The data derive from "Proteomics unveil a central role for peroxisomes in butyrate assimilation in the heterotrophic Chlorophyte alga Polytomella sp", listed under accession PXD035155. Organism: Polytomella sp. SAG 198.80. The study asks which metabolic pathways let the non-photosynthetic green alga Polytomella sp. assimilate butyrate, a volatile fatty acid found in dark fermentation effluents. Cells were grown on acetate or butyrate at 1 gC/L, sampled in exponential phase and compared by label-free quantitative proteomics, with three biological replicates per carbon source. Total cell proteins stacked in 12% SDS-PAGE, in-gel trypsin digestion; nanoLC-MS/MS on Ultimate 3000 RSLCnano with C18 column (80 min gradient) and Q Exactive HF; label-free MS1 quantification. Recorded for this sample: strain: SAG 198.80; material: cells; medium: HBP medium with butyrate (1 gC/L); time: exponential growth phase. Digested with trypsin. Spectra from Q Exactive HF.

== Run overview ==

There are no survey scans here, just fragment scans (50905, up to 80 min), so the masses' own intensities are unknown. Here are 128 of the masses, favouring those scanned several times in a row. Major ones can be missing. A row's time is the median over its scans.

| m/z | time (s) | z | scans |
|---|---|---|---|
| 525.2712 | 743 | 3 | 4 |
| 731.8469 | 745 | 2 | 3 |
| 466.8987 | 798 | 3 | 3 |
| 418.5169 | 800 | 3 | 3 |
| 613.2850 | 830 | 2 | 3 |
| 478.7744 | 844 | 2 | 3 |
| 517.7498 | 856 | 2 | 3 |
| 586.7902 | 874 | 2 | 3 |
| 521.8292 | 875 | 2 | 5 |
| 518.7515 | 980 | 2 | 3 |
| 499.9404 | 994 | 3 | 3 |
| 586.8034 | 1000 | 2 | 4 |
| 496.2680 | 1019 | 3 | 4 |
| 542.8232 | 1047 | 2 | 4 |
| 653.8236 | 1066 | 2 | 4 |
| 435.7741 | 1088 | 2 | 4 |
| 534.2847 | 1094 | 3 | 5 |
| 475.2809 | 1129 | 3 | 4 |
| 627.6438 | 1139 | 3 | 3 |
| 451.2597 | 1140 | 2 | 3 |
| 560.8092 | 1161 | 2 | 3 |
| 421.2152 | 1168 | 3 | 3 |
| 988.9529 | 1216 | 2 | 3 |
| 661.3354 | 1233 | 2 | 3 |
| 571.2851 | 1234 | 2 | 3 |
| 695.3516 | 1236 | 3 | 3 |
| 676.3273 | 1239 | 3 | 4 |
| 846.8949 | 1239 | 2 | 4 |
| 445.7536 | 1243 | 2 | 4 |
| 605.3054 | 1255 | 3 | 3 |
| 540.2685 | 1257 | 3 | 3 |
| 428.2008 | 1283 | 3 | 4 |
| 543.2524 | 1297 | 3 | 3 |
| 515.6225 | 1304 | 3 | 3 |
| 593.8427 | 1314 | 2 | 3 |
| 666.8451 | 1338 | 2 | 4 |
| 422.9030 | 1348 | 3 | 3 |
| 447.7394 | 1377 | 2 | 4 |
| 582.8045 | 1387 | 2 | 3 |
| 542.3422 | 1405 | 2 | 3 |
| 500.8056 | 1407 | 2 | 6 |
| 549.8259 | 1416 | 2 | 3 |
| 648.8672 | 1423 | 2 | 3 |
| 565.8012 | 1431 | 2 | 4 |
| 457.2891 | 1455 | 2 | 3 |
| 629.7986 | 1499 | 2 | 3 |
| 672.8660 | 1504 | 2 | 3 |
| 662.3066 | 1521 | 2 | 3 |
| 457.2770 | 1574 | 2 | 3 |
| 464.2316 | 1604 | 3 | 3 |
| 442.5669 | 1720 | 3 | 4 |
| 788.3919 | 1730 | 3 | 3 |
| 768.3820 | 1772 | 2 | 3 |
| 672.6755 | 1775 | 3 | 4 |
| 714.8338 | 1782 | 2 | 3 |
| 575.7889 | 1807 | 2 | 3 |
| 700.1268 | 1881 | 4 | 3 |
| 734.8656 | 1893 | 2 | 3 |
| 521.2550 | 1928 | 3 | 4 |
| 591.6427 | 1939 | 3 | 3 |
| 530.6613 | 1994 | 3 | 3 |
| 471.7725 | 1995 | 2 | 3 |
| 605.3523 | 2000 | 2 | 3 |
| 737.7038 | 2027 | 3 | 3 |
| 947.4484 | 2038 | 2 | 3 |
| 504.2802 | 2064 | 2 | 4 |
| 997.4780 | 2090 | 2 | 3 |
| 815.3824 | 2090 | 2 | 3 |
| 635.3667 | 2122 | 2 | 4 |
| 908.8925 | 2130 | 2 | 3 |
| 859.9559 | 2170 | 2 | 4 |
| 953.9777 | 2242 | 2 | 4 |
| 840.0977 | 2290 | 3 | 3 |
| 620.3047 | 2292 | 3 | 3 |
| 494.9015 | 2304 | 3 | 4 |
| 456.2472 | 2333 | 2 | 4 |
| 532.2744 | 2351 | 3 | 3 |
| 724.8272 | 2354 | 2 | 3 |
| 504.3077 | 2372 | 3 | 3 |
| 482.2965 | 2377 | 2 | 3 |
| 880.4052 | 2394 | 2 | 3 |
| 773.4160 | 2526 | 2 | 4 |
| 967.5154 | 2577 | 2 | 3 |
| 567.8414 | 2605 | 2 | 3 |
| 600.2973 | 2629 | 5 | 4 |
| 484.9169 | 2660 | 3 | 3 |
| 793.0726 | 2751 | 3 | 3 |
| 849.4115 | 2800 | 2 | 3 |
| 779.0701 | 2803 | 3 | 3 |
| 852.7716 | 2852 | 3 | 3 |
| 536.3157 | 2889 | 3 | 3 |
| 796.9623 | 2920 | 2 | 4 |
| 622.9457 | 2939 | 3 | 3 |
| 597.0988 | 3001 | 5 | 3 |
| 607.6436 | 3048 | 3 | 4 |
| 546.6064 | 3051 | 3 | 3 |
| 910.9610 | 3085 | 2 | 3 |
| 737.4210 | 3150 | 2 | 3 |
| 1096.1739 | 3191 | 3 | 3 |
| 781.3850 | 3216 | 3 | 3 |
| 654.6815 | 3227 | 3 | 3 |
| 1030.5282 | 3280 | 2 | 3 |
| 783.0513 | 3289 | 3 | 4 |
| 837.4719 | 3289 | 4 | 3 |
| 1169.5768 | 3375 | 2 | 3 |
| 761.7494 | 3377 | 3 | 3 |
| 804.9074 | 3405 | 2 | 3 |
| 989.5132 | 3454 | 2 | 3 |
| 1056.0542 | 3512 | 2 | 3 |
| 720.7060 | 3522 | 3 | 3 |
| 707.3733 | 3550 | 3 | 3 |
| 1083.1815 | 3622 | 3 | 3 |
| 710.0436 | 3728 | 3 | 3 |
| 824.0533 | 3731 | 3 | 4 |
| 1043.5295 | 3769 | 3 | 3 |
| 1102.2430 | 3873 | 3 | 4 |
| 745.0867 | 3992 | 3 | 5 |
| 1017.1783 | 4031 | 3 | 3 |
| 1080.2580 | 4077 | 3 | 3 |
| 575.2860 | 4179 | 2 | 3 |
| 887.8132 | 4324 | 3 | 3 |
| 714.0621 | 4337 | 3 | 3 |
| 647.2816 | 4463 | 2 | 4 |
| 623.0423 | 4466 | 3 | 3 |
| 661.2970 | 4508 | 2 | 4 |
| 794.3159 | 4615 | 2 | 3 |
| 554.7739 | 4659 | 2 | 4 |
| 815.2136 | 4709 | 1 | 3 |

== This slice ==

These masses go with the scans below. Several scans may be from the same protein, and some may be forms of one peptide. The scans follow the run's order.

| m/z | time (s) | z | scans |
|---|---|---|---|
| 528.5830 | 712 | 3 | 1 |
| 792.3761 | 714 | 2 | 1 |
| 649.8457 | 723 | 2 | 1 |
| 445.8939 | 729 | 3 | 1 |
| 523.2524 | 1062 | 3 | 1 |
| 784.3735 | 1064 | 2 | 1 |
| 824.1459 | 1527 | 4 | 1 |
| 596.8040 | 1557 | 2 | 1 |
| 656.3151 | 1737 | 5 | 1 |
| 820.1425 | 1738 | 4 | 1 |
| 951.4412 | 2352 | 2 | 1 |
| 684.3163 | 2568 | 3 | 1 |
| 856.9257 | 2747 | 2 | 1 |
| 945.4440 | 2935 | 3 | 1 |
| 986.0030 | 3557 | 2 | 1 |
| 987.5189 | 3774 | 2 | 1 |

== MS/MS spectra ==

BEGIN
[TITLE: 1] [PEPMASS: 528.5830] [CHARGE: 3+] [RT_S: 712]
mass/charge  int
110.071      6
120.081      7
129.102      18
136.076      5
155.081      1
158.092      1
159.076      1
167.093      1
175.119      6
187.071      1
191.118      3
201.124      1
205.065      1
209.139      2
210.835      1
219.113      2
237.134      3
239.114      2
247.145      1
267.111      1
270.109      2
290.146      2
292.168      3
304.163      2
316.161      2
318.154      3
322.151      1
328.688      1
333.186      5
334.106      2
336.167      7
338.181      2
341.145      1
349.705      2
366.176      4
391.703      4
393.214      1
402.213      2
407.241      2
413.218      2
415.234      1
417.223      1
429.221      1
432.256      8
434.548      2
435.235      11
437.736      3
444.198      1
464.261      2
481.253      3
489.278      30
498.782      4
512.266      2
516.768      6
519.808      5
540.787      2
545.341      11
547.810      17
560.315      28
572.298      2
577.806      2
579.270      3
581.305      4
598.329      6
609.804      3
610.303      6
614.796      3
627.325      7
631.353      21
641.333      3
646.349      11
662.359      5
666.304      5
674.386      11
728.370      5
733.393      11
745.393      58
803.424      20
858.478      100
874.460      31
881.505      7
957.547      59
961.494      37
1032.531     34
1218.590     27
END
Explained peaks: y8 961.49; y9 1032.53; y7 874.46; y11 1218.59; y6 803.42; y4 545.34; y5 674.39; y3 432.26; Imm-F 120.08; y1 175.12; y9++ 516.77; a2 191.12; y8++ 481.25; y11++ 609.80; y7++ 437.74; b2 219.11; int(M[Oxidation]GE) 334.11; y6++ 402.21; y2 304.16; y1-NH3 158.09; y7-NH3++ 429.22; y5-H2O++ 328.69; y3-NH3 415.23; y6-H2O++ 393.21
Proposed sequence: FAM[Oxidation]GEASAEELKER 99%

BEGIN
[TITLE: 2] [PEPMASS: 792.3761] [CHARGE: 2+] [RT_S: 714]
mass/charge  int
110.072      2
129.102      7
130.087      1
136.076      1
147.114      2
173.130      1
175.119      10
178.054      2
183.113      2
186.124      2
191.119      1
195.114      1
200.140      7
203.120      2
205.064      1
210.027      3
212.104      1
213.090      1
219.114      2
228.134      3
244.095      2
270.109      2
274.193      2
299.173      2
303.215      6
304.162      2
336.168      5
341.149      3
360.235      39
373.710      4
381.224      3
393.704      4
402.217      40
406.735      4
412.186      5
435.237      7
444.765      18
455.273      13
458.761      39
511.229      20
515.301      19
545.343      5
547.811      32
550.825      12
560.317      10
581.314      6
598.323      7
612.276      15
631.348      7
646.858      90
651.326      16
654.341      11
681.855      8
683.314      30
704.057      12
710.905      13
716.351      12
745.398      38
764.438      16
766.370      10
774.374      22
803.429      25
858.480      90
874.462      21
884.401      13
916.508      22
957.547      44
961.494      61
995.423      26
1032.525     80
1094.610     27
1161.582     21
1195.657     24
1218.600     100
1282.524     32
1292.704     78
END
Same neutral mass as scan 1, in a different charge state and at about the same time. Recurring here: that scan's y1, y2, y4, y6, y7, y8, y9 and y11.
Explained peaks: y11 1218.60; y9 1032.53; y8 961.49; y12++ 683.31; y6 803.43; y7 874.46; y10 1161.58; y12-CH4SO++ 651.33; y1 175.12; y4 545.34; b2 219.11; y2 304.16; a2 191.12
Proposed sequence: FAM[Oxidation]GEASAEELKER 99%

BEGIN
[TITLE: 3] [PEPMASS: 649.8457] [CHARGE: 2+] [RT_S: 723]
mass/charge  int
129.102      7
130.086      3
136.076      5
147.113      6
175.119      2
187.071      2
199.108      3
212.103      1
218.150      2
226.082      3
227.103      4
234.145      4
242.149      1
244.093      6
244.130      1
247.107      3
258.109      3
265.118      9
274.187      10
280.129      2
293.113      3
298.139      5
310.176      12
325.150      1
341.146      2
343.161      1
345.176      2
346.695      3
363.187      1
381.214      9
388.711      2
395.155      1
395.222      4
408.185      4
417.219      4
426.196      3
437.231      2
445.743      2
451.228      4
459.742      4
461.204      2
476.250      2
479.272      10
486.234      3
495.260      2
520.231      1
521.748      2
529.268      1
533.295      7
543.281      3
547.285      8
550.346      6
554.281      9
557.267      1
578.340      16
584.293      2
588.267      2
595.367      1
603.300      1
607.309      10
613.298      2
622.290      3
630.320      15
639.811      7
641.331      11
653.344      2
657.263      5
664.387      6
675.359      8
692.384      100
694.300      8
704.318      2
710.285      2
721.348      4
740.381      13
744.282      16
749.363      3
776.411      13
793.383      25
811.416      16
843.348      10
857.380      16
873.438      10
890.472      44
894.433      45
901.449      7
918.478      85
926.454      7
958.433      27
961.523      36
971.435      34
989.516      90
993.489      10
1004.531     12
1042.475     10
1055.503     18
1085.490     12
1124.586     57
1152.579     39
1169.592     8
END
Explained peaks: b7 692.38; b10 989.52; b9 918.48; a11 1124.59; b11 1152.58; a10 961.52; b6 578.34; y2 310.18; prec-NH3++ 641.33; y8-H2O 873.44; b5 479.27; y5 607.31; y3 381.21; b7-NH3 675.36; b9-NH3 901.45; y1-H2O 129.10; a7 664.39; y1 147.11; a6 550.35; Imm-Y 136.08; int(PEA) 298.14; int(PE) 227.10; y6 721.35; b9++ 459.74; b8++ 395.22; b9-NH3++ 451.23; b7++ 346.70; y1-NH3 130.09; int(PE-CO) 199.11; y10++ 543.28; int(NPE) 341.15; b10++ 495.26; int(PEA-H2O) 280.13; int(PEAY) 461.20; y8-H2O++ 437.23; y6-NH3 704.32; int(NP) 212.10
Proposed sequence: RGPPAVNPEAYK 99%

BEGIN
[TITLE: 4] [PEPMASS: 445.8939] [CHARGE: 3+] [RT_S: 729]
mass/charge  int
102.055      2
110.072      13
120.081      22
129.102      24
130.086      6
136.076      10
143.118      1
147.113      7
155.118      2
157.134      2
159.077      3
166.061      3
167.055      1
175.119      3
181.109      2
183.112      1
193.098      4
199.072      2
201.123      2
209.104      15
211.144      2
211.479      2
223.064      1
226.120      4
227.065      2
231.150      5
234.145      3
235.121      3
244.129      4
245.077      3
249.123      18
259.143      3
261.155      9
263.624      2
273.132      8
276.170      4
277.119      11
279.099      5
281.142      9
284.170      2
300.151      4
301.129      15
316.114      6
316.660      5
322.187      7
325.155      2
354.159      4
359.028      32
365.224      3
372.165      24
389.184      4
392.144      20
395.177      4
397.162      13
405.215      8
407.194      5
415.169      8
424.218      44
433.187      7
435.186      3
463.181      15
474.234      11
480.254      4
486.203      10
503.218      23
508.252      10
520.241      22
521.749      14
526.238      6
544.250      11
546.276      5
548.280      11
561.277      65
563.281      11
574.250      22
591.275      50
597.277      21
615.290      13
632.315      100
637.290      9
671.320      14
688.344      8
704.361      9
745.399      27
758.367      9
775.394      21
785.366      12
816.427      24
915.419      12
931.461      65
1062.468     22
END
Explained peaks: y5 632.32; y8 931.46; y4 561.28; b5 591.28; y3 424.22; y6 745.40; int(AHY) 372.17; y1-H2O 129.10; b4-NH3 503.22; b4 520.24; b5-NH3 574.25; Imm-F 120.08; b7 775.39; int(FED) 392.14; int(FE-CO) 249.12; int(FEDA) 463.18; int(HY) 301.13; int(AH) 209.10; y9-H2O++ 521.75; Imm-H 110.07; y5-NH3 615.29; y4-NH3 544.25; int(FE) 277.12; a5 563.28; Imm-Y 136.08; b6 704.36; y2 261.16; b7-NH3 758.37; y4++ 281.14; int(HYN) 415.17; b3 405.22; int(HY-CO) 273.13; int(IAH) 322.19; y1 147.11; int(EDA) 316.11; y1-NH3 130.09; y3-NH3 407.19; y5++ 316.66; b2 276.17; y2-NH3 244.13; b2-NH3 259.14; int(ED) 245.08; int(ED-H2O) 227.07; Imm-E 102.06; int(AH-CO) 181.11
Proposed sequence: KFEDAIAHYNK 99%

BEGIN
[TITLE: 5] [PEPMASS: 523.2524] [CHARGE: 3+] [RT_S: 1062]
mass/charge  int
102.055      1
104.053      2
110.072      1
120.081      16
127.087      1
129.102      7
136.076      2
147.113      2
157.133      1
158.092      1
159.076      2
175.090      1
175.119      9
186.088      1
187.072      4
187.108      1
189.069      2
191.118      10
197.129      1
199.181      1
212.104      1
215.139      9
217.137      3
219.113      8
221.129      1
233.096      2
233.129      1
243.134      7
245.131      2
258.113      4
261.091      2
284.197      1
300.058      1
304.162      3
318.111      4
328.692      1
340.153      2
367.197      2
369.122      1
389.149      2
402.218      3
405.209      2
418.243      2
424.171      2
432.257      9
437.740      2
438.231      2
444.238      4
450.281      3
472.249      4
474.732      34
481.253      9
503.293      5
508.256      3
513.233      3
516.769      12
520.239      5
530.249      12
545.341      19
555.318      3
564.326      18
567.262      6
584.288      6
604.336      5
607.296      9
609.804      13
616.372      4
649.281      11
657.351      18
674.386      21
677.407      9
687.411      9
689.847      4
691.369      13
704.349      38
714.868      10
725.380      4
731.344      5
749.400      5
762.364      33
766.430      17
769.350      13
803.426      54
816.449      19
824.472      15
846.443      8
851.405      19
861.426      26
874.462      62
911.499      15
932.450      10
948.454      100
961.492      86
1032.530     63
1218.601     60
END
Compared with scan 1, the neutral mass is about 15.99 Da lighter. Recurring here: that scan's y7, y7++, y8, y8++, y9, y9++, y11 and y11++.
Explained peaks: y8 961.49; y9 1032.53; y7 874.46; y11 1218.60; y6 803.43; y5 674.39; y4 545.34; y5-NH3 657.35; Imm-F 120.08; y11++ 609.80; y9++ 516.77; a2 191.12; y8++ 481.25; y1 175.12; y3 432.26; int(EL-CO) 215.14; b2 219.11; int(EL) 243.13; int(MGE) 318.11; int(GE) 187.07; y8-H2O++ 472.25; y9-NH3++ 508.26; y6++ 402.22; y2 304.16; int(MG) 189.07; int(AS) 159.08; Imm-M 104.05; int(AMGE) 389.15; y7++ 437.74; Imm-E 102.06; y5-H2O++ 328.69; y1-NH3 158.09
Proposed sequence: FAMGEASAEELKER 99%

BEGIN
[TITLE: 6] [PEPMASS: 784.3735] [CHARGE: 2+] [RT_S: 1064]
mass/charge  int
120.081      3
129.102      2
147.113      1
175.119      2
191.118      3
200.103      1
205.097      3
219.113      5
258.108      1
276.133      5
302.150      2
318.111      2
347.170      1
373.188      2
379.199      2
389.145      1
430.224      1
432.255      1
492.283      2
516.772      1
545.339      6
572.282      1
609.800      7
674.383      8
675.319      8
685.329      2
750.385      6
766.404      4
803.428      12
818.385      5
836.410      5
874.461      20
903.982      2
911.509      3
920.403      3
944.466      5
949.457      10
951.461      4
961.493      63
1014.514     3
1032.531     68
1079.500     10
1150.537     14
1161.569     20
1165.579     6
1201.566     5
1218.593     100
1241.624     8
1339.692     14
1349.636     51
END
Same neutral mass as scan 5, at another charge and at about the same time. The peaks in common include that scan's y5, y6, y7, y8, y9, y9++, y11 and y11++.
Explained peaks: y11 1218.59; y9 1032.53; y8 961.49; y12 1349.64; y7 874.46; y10 1161.57; y6 803.43; y12++ 675.32; y5 674.38; y11++ 609.80; y4 545.34; y8-NH3 944.47; b2 219.11; y11-NH3 1201.57; y9-H2O 1014.51; a2 191.12; Imm-F 120.08; int(MGE) 318.11; y1 175.12; y3 432.26; y9++ 516.77; int(AMGE) 389.15; y10-H2O++ 572.28; int(GEA) 258.11
Proposed sequence: FAMGEASAEELKER 99%

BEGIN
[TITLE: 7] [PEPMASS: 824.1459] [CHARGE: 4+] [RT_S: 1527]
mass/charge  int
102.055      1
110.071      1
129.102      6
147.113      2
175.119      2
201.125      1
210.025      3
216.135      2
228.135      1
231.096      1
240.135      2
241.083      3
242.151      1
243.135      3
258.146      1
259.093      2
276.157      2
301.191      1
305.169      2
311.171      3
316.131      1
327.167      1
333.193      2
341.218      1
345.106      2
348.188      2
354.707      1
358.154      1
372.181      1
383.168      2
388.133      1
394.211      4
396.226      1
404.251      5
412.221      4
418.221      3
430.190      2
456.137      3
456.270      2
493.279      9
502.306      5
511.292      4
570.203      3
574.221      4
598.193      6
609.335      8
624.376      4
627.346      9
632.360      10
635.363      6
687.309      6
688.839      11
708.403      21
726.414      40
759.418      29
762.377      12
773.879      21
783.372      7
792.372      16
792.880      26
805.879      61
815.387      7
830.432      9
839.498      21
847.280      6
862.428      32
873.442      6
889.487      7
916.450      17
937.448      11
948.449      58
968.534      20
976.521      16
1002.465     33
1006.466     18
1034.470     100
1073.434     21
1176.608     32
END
Explained peaks: y19++ 1034.47; y14++ 805.88; y17++ 948.45; b8 726.41; y15++ 862.43; y10 1176.61; y14-CH4SO++ 773.88; b8-H2O 708.40; b9 839.50; b10 968.53; y17-CH4SO++ 916.45; y8 976.52; y13++ 762.38; y12++ 688.84; y5 632.36; b7 627.35; b7-H2O 609.34; y7 889.49; y1-H2O 129.10; y3 404.25; int(PAAAT) 412.22; int(PAAA) 311.17; int(EE-H2O) 241.08; int(IE) 243.14; int(EE) 259.09; b2 216.14; int(PAA) 240.14; y1 147.11; y2 276.16; b7-H2O++ 305.17; int(GDGD) 345.11; y2-H2O 258.15; int(EEE) 388.13; int(EE-CO) 231.10; b5++ 228.14; b8-H2O++ 354.71; int(TV) 201.13; Imm-E 102.06
Proposed sequence: SKPAAATVIEEEGDGDISM[Oxidation]AEAESKEEVKEK 99%

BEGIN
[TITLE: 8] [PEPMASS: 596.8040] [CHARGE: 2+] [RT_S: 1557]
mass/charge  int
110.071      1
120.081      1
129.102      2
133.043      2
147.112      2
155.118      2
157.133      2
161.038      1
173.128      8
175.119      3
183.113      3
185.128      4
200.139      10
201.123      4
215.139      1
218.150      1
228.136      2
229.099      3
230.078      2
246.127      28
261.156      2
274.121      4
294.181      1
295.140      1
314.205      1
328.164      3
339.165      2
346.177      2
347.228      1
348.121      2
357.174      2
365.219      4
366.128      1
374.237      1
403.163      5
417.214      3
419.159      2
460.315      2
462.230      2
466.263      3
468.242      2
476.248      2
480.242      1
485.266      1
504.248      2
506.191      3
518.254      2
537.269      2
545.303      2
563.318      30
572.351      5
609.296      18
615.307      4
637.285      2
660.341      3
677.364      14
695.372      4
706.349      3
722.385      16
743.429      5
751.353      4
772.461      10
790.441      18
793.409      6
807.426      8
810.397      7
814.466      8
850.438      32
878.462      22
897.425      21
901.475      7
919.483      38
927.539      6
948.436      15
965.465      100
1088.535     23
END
Explained peaks: y8 919.48; y5 563.32; a2 246.13; y7 790.44; y6 677.36; y2-H2O 200.14; y8-H2O 901.48; b3 403.16; y3 365.22; y2-NH3 201.12; b2 274.12; y4 466.26; int(PTF-H2O) 328.16; y6-NH3 660.34; int(PTFA) 417.21; y1 147.11; y1-H2O 129.10; int(ELN-H2O) 339.17; int(ELN) 357.17; y5-H2O 545.30; int(PTF) 346.18; a1 133.04; y2 218.15; Imm-F 120.08
Proposed sequence: C[Carbamidomethyl]IELNPTFAK 99%

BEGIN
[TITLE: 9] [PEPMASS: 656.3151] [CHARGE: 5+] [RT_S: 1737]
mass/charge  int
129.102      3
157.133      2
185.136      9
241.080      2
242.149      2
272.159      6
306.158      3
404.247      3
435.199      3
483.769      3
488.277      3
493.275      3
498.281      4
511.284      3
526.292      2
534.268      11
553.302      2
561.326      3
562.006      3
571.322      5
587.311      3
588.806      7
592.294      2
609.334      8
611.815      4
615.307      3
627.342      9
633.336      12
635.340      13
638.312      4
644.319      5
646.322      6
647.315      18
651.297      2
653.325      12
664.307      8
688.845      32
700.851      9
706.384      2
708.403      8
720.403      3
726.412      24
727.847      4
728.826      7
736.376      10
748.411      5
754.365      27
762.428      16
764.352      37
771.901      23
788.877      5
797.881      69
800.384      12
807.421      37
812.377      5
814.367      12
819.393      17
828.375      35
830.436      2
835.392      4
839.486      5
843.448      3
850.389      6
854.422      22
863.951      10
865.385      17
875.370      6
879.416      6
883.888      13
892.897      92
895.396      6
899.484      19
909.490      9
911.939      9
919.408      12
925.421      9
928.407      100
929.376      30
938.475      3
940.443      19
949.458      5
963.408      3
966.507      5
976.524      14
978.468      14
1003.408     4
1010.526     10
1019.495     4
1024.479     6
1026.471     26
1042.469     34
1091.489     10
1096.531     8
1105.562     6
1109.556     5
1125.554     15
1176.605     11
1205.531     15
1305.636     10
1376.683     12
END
Against scan 7, the neutral mass is about 16.02 Da lighter. The peaks in common include that scan's b7, b8, b9, y3, y8, y10 and y12++. Shifted by that mass, divided by the ion's charge: scan 7's y13++ to 754.37, y14++ to 797.88, y15++ to 854.42, y17++ to 940.44, y19++ to 1026.47.
Explained peaks: y14++ 797.88; b21-H2O++ 1042.47; y12++ 688.85; y13++ 754.37; y19++ 1026.47; b8 726.41; y15++ 854.42; y17++ 940.44; y8 976.52; y12 1376.68; y11++ 653.33; y10 1176.61; y11 1305.64; b7 627.34; y16++ 911.94; b8-H2O 708.40; b7-H2O 609.33; y10++ 588.81; int(ATV) 272.16; y9 1105.56; b9 839.49; y14-H2O++ 788.88; y11-H2O++ 644.32; y3 404.25; y1-H2O 129.10; int(PAAATV) 511.28; b6 526.29
Proposed sequence: SKPAAATVIEEEGDGDISMAEAESKEEVKEK 99%
Apparently also in the isolation window: LAEQAERYDEMVVEMR, charge 3, m/z 656.97; its peaks: y2 306.16; y3 435.20; y4 534.27; y5 633.34; b10 1205.53

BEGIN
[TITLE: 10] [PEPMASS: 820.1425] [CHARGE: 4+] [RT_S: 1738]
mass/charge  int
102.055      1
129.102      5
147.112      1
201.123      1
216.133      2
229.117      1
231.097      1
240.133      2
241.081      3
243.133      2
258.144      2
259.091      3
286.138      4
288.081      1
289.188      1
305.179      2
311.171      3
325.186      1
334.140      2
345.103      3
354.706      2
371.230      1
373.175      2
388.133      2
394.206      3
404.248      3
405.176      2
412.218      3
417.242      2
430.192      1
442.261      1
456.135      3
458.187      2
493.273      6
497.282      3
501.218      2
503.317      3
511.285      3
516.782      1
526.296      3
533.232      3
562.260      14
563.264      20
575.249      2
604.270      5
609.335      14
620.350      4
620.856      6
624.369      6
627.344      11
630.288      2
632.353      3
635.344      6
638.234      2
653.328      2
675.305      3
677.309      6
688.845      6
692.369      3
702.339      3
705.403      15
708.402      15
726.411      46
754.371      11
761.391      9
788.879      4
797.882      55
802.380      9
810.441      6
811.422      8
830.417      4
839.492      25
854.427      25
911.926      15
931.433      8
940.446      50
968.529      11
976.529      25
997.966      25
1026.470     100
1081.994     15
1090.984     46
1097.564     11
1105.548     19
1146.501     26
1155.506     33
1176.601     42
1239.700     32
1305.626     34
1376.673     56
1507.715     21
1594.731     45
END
Same neutral mass as scan 9, in a different charge state and at about the same time. Recurring here: scan 9's y12, y12++, y13++, y14++, y15++, y16++, y17++ and y19++.
Explained peaks: y19++ 1026.47; y12 1376.67; y14++ 797.88; y17++ 940.45; y20++ 1090.98; b8 726.41; y14 1594.73; y10 1176.60; y11 1305.63; y21++ 1155.51; y21-H2O++ 1146.50; b9 839.49; y18++ 997.97; y15++ 854.43; y8 976.53; y13 1507.72; y9 1105.55; y20-H2O++ 1081.99; y16++ 911.93; b8-H2O 708.40; b7-H2O 609.34; y13++ 754.37; b10 968.53; b11 1097.56; b7 627.34; y6 761.39; y17-H2O++ 931.43; y12++ 688.85; y1-H2O 129.10; int(GDI) 286.14; y14-H2O++ 788.88; b6 526.30; y3 404.25; y4 503.32; int(EE-H2O) 241.08; int(PAAATV) 511.29; y5 632.35; int(EE) 259.09; int(GDGD) 345.10; int(PAAA) 311.17; int(PAAAT) 412.22; int(IE) 243.13; int(IEEE) 501.22; y11++ 653.33; int(PAA) 240.13; b2 216.13; int(EEE) 388.13; y2-H2O 258.14; b8-H2O++ 354.71; int(DGD) 288.08; int(DI) 229.12; int(TV) 201.12; int(EE-CO) 231.10; y1 147.11; Imm-E 102.06
Proposed sequence: SKPAAATVIEEEGDGDISMAEAESKEEVKEK 99%

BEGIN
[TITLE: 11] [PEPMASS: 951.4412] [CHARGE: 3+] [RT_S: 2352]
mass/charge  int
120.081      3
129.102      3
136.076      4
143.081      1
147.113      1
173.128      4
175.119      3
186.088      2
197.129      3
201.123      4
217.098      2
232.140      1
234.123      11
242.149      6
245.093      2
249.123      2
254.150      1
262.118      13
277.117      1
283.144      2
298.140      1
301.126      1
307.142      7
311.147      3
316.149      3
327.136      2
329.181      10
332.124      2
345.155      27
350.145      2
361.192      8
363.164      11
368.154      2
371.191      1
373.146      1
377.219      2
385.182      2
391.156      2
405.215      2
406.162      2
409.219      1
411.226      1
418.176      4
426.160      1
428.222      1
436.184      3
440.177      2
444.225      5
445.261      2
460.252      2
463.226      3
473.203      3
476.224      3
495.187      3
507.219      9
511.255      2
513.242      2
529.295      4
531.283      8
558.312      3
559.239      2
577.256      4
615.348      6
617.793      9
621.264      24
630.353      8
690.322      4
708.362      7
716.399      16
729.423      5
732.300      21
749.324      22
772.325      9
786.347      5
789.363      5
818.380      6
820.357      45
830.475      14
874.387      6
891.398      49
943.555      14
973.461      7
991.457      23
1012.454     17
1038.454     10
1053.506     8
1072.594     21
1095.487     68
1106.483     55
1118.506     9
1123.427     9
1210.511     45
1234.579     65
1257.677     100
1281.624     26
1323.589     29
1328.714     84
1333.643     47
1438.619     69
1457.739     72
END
Explained peaks: y11 1234.58; y10 1106.48; y12 1333.64; y9 991.46; y7 716.40; y11++ 617.79; y9-H2O 973.46; b3 242.15; y6 615.35; Imm-Y 136.08; Imm-F 120.08; y1 175.12; int(YFE) 440.18; a4 377.22; b4 405.22; int(FEE) 406.16; b2 143.08; y4-NH3 428.22; y2 232.14
Proposed sequence: AAVYFEM[Oxidation]GQFEEVVKDC[Carbamidomethyl]DTAVNVGR at M+2 80% or AAVYFEM[Oxidation]GQ[Deamidated]FEEVVKDC[Carbamidomethyl]DTAVNVGR at M+1 10%
Deamidation and a 13C precursor both add about 1 Da.

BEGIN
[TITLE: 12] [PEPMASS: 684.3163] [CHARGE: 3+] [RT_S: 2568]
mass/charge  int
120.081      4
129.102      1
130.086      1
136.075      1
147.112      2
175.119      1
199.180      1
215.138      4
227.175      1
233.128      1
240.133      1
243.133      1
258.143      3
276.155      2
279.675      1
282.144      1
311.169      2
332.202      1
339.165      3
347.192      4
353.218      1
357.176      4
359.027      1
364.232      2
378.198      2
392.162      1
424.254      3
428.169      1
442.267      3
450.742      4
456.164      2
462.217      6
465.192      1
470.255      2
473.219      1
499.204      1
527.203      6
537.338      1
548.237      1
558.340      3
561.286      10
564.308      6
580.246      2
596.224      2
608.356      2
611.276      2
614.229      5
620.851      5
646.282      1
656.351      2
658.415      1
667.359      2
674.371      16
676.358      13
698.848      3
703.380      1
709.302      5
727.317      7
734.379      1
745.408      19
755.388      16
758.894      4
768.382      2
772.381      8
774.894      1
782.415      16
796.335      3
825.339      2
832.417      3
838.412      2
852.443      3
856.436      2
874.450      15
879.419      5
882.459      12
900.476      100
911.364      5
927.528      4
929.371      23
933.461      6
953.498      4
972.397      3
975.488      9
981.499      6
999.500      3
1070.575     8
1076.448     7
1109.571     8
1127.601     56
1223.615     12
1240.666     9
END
Explained peaks: b9 929.37; y7 745.41; y6 674.37; y8 874.45; y5 561.29; y9 975.49; b7 727.32; b10 1076.45; y4 462.22; b5 527.20; b9-H2O 911.36; b7-H2O 709.30; b6 614.23; Imm-F 120.08; y3 347.19; b8-H2O 796.34; y2-H2O 258.14; b4 456.16; y8-H2O 856.44; y6-H2O 656.35; y2 276.16; b6-H2O 596.22; b11-H2O++ 580.25; y1 147.11; y1-H2O 129.10; a5 499.20; y1-NH3 130.09; a4 428.17; b9++ 465.19
Proposed sequence: SAC[Carbamidomethyl]HASLSDFTEALVDAEK 99%

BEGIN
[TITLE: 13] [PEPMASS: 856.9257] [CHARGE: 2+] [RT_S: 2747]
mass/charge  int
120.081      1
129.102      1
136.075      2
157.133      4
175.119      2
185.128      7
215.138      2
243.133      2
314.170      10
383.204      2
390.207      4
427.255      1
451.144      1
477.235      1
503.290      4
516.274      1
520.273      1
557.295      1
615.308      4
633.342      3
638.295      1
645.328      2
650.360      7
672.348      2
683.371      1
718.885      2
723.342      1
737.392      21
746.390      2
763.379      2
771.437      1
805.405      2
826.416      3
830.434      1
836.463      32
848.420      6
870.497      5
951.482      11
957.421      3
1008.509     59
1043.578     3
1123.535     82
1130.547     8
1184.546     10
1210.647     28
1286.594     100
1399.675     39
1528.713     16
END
Explained peaks: y11 1286.59; y10 1123.54; y9 1008.51; y12 1399.68; y7 836.46; y6 737.39; y13 1528.71; y8 951.48; b3 314.17; y5 650.36; b2 185.13; prec-NH3++ 848.42; y3 390.21; a2 157.13; y4 503.29; y5-NH3 633.34; int(LE) 243.13; y1 175.12; Imm-Y 136.08; int(LT) 215.14; Imm-F 120.08; int(YDGD) 451.14; b4 427.26
Proposed sequence: ALELYDGDVSFLTNR 99%

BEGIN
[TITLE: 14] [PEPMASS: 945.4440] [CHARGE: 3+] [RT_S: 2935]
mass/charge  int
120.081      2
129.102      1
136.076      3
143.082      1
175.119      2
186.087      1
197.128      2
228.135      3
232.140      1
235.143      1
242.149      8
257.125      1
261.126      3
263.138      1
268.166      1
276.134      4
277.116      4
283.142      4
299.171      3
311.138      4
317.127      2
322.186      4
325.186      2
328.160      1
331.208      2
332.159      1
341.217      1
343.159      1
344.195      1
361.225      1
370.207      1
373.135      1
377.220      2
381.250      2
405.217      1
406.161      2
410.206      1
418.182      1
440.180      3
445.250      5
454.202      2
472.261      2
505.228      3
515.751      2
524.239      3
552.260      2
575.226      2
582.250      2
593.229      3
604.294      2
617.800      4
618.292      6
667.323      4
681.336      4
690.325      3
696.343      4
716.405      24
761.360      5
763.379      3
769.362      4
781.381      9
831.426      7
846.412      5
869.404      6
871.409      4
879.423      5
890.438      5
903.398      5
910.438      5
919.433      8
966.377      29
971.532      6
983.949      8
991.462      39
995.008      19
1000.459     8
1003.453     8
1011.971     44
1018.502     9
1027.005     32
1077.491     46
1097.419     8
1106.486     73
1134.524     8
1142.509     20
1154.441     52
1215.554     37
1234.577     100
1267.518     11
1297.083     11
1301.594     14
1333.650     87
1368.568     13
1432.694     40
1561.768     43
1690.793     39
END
Explained peaks: y11 1234.58; y12 1333.65; y10 1106.49; y19++ 1077.49; y18++ 1011.97; y14 1561.77; y13 1432.69; y9 991.46; y15 1690.79; y21++ 1215.55; y7 716.41; y22++ 1297.08; y14++ 781.38; y18-NH3++ 1003.45; b3 242.15; y16++ 919.43; y8 831.43; y4 445.25; y16-H2O++ 910.44; int(YF-CO) 283.14; y12++ 667.32; int(QF) 276.13; y11++ 617.80; b6 681.34; int(YF) 311.14; int(FE) 277.12; int(YFE) 440.18; Imm-Y 136.08; int(FEEV) 505.23; Imm-F 120.08; int(FEE) 406.16; a4 377.22; y1 175.12; int(MGQ) 317.13; y3 331.21; y2 232.14; int(GQ) 186.09; int(VY-CO) 235.14; int(VYF) 410.21; b2 143.08; int(VNVG) 370.21; int(VY) 263.14; b4 405.22
Proposed sequence: AAVYFEMGQFEEVVKDC[Carbamidomethyl]DTAVNVGR 99%

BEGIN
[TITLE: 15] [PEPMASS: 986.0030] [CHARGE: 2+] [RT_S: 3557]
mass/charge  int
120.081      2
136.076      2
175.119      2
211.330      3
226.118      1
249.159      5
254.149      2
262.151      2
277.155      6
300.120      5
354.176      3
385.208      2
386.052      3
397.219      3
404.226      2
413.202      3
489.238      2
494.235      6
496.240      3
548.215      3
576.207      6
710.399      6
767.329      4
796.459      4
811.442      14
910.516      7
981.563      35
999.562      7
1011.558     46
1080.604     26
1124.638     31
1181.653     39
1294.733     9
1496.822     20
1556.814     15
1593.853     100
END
Explained peaks: nothing assigned
Proposed sequence: no confident match

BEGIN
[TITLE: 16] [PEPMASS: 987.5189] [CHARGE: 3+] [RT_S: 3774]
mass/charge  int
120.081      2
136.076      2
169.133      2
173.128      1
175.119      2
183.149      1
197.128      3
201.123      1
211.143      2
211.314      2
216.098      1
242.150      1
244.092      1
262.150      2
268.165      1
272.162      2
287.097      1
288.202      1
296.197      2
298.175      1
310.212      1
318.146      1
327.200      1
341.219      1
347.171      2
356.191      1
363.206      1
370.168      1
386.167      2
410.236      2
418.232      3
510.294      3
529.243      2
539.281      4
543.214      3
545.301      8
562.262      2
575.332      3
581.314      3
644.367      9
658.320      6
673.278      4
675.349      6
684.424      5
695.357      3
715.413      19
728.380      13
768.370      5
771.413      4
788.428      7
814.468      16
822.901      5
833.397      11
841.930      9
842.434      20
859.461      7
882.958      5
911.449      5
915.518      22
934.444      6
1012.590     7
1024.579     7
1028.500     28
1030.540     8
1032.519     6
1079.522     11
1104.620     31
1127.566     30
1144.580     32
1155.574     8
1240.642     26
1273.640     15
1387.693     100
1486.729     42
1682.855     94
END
Explained peaks: nothing assigned
Proposed sequence: unidentified

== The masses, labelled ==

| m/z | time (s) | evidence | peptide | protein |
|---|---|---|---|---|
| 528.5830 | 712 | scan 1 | FAM[Oxidation]GEASAEELKER | STI1 domain-containing protein (A0A7S0VN33) |
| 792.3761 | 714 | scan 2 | FAM[Oxidation]GEASAEELKER | STI1 domain-containing protein (A0A7S0VN33) |
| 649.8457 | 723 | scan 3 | RGPPAVNPEAYK | STI1 domain-containing protein (A0A7S0VN33) |
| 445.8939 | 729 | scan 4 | KFEDAIAHYNK | STI1 domain-containing protein (A0A7S0VN33) |
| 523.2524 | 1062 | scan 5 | FAMGEASAEELKER | STI1 domain-containing protein (A0A7S0VN33) |
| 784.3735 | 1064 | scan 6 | FAMGEASAEELKER | STI1 domain-containing protein (A0A7S0VN33) |
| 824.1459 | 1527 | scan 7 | SKPAAATVIEEEGDGDISM[Oxidation]AEAESKEEVKEK | STI1 domain-containing protein (A0A7S0VN33) |
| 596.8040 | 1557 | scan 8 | C[Carbamidomethyl]IELNPTFAK | STI1 domain-containing protein (A0A7S0VN33) |
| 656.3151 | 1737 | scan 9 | SKPAAATVIEEEGDGDISMAEAESKEEVKEK | STI1 domain-containing protein (A0A7S0VN33) |
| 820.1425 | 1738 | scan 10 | SKPAAATVIEEEGDGDISMAEAESKEEVKEK | STI1 domain-containing protein (A0A7S0VN33) |
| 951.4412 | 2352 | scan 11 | AAVYFEM[Oxidation]GQFEEVVKDC[Carbamidomethyl]DTAVNVGR at M+2 (uncertain) | STI1 domain-containing protein (A0A7S0VN33) |
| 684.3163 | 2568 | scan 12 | SAC[Carbamidomethyl]HASLSDFTEALVDAEK | STI1 domain-containing protein (A0A7S0VN33) |
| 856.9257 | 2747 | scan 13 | ALELYDGDVSFLTNR | STI1 domain-containing protein (A0A7S0VN33) |
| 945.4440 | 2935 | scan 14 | AAVYFEMGQFEEVVKDC[Carbamidomethyl]DTAVNVGR | STI1 domain-containing protein (A0A7S0VN33) |
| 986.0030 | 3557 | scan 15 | unlabelled | - |
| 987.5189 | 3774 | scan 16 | unlabelled | - |

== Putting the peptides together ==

- Scans 1, 2, 3, 4, 5, 6, 7, 8, 9, 10, 11, 12, 13 and 14: 8 peptides of STI1 domain-containing protein (PPAR00522_LOCUS22116, A0A7S0VN33, Polytomella parva). These scans cover residues 43-61, 212-242, 282-332, 431-442, 467-476 and 525-538 of its 596 residues.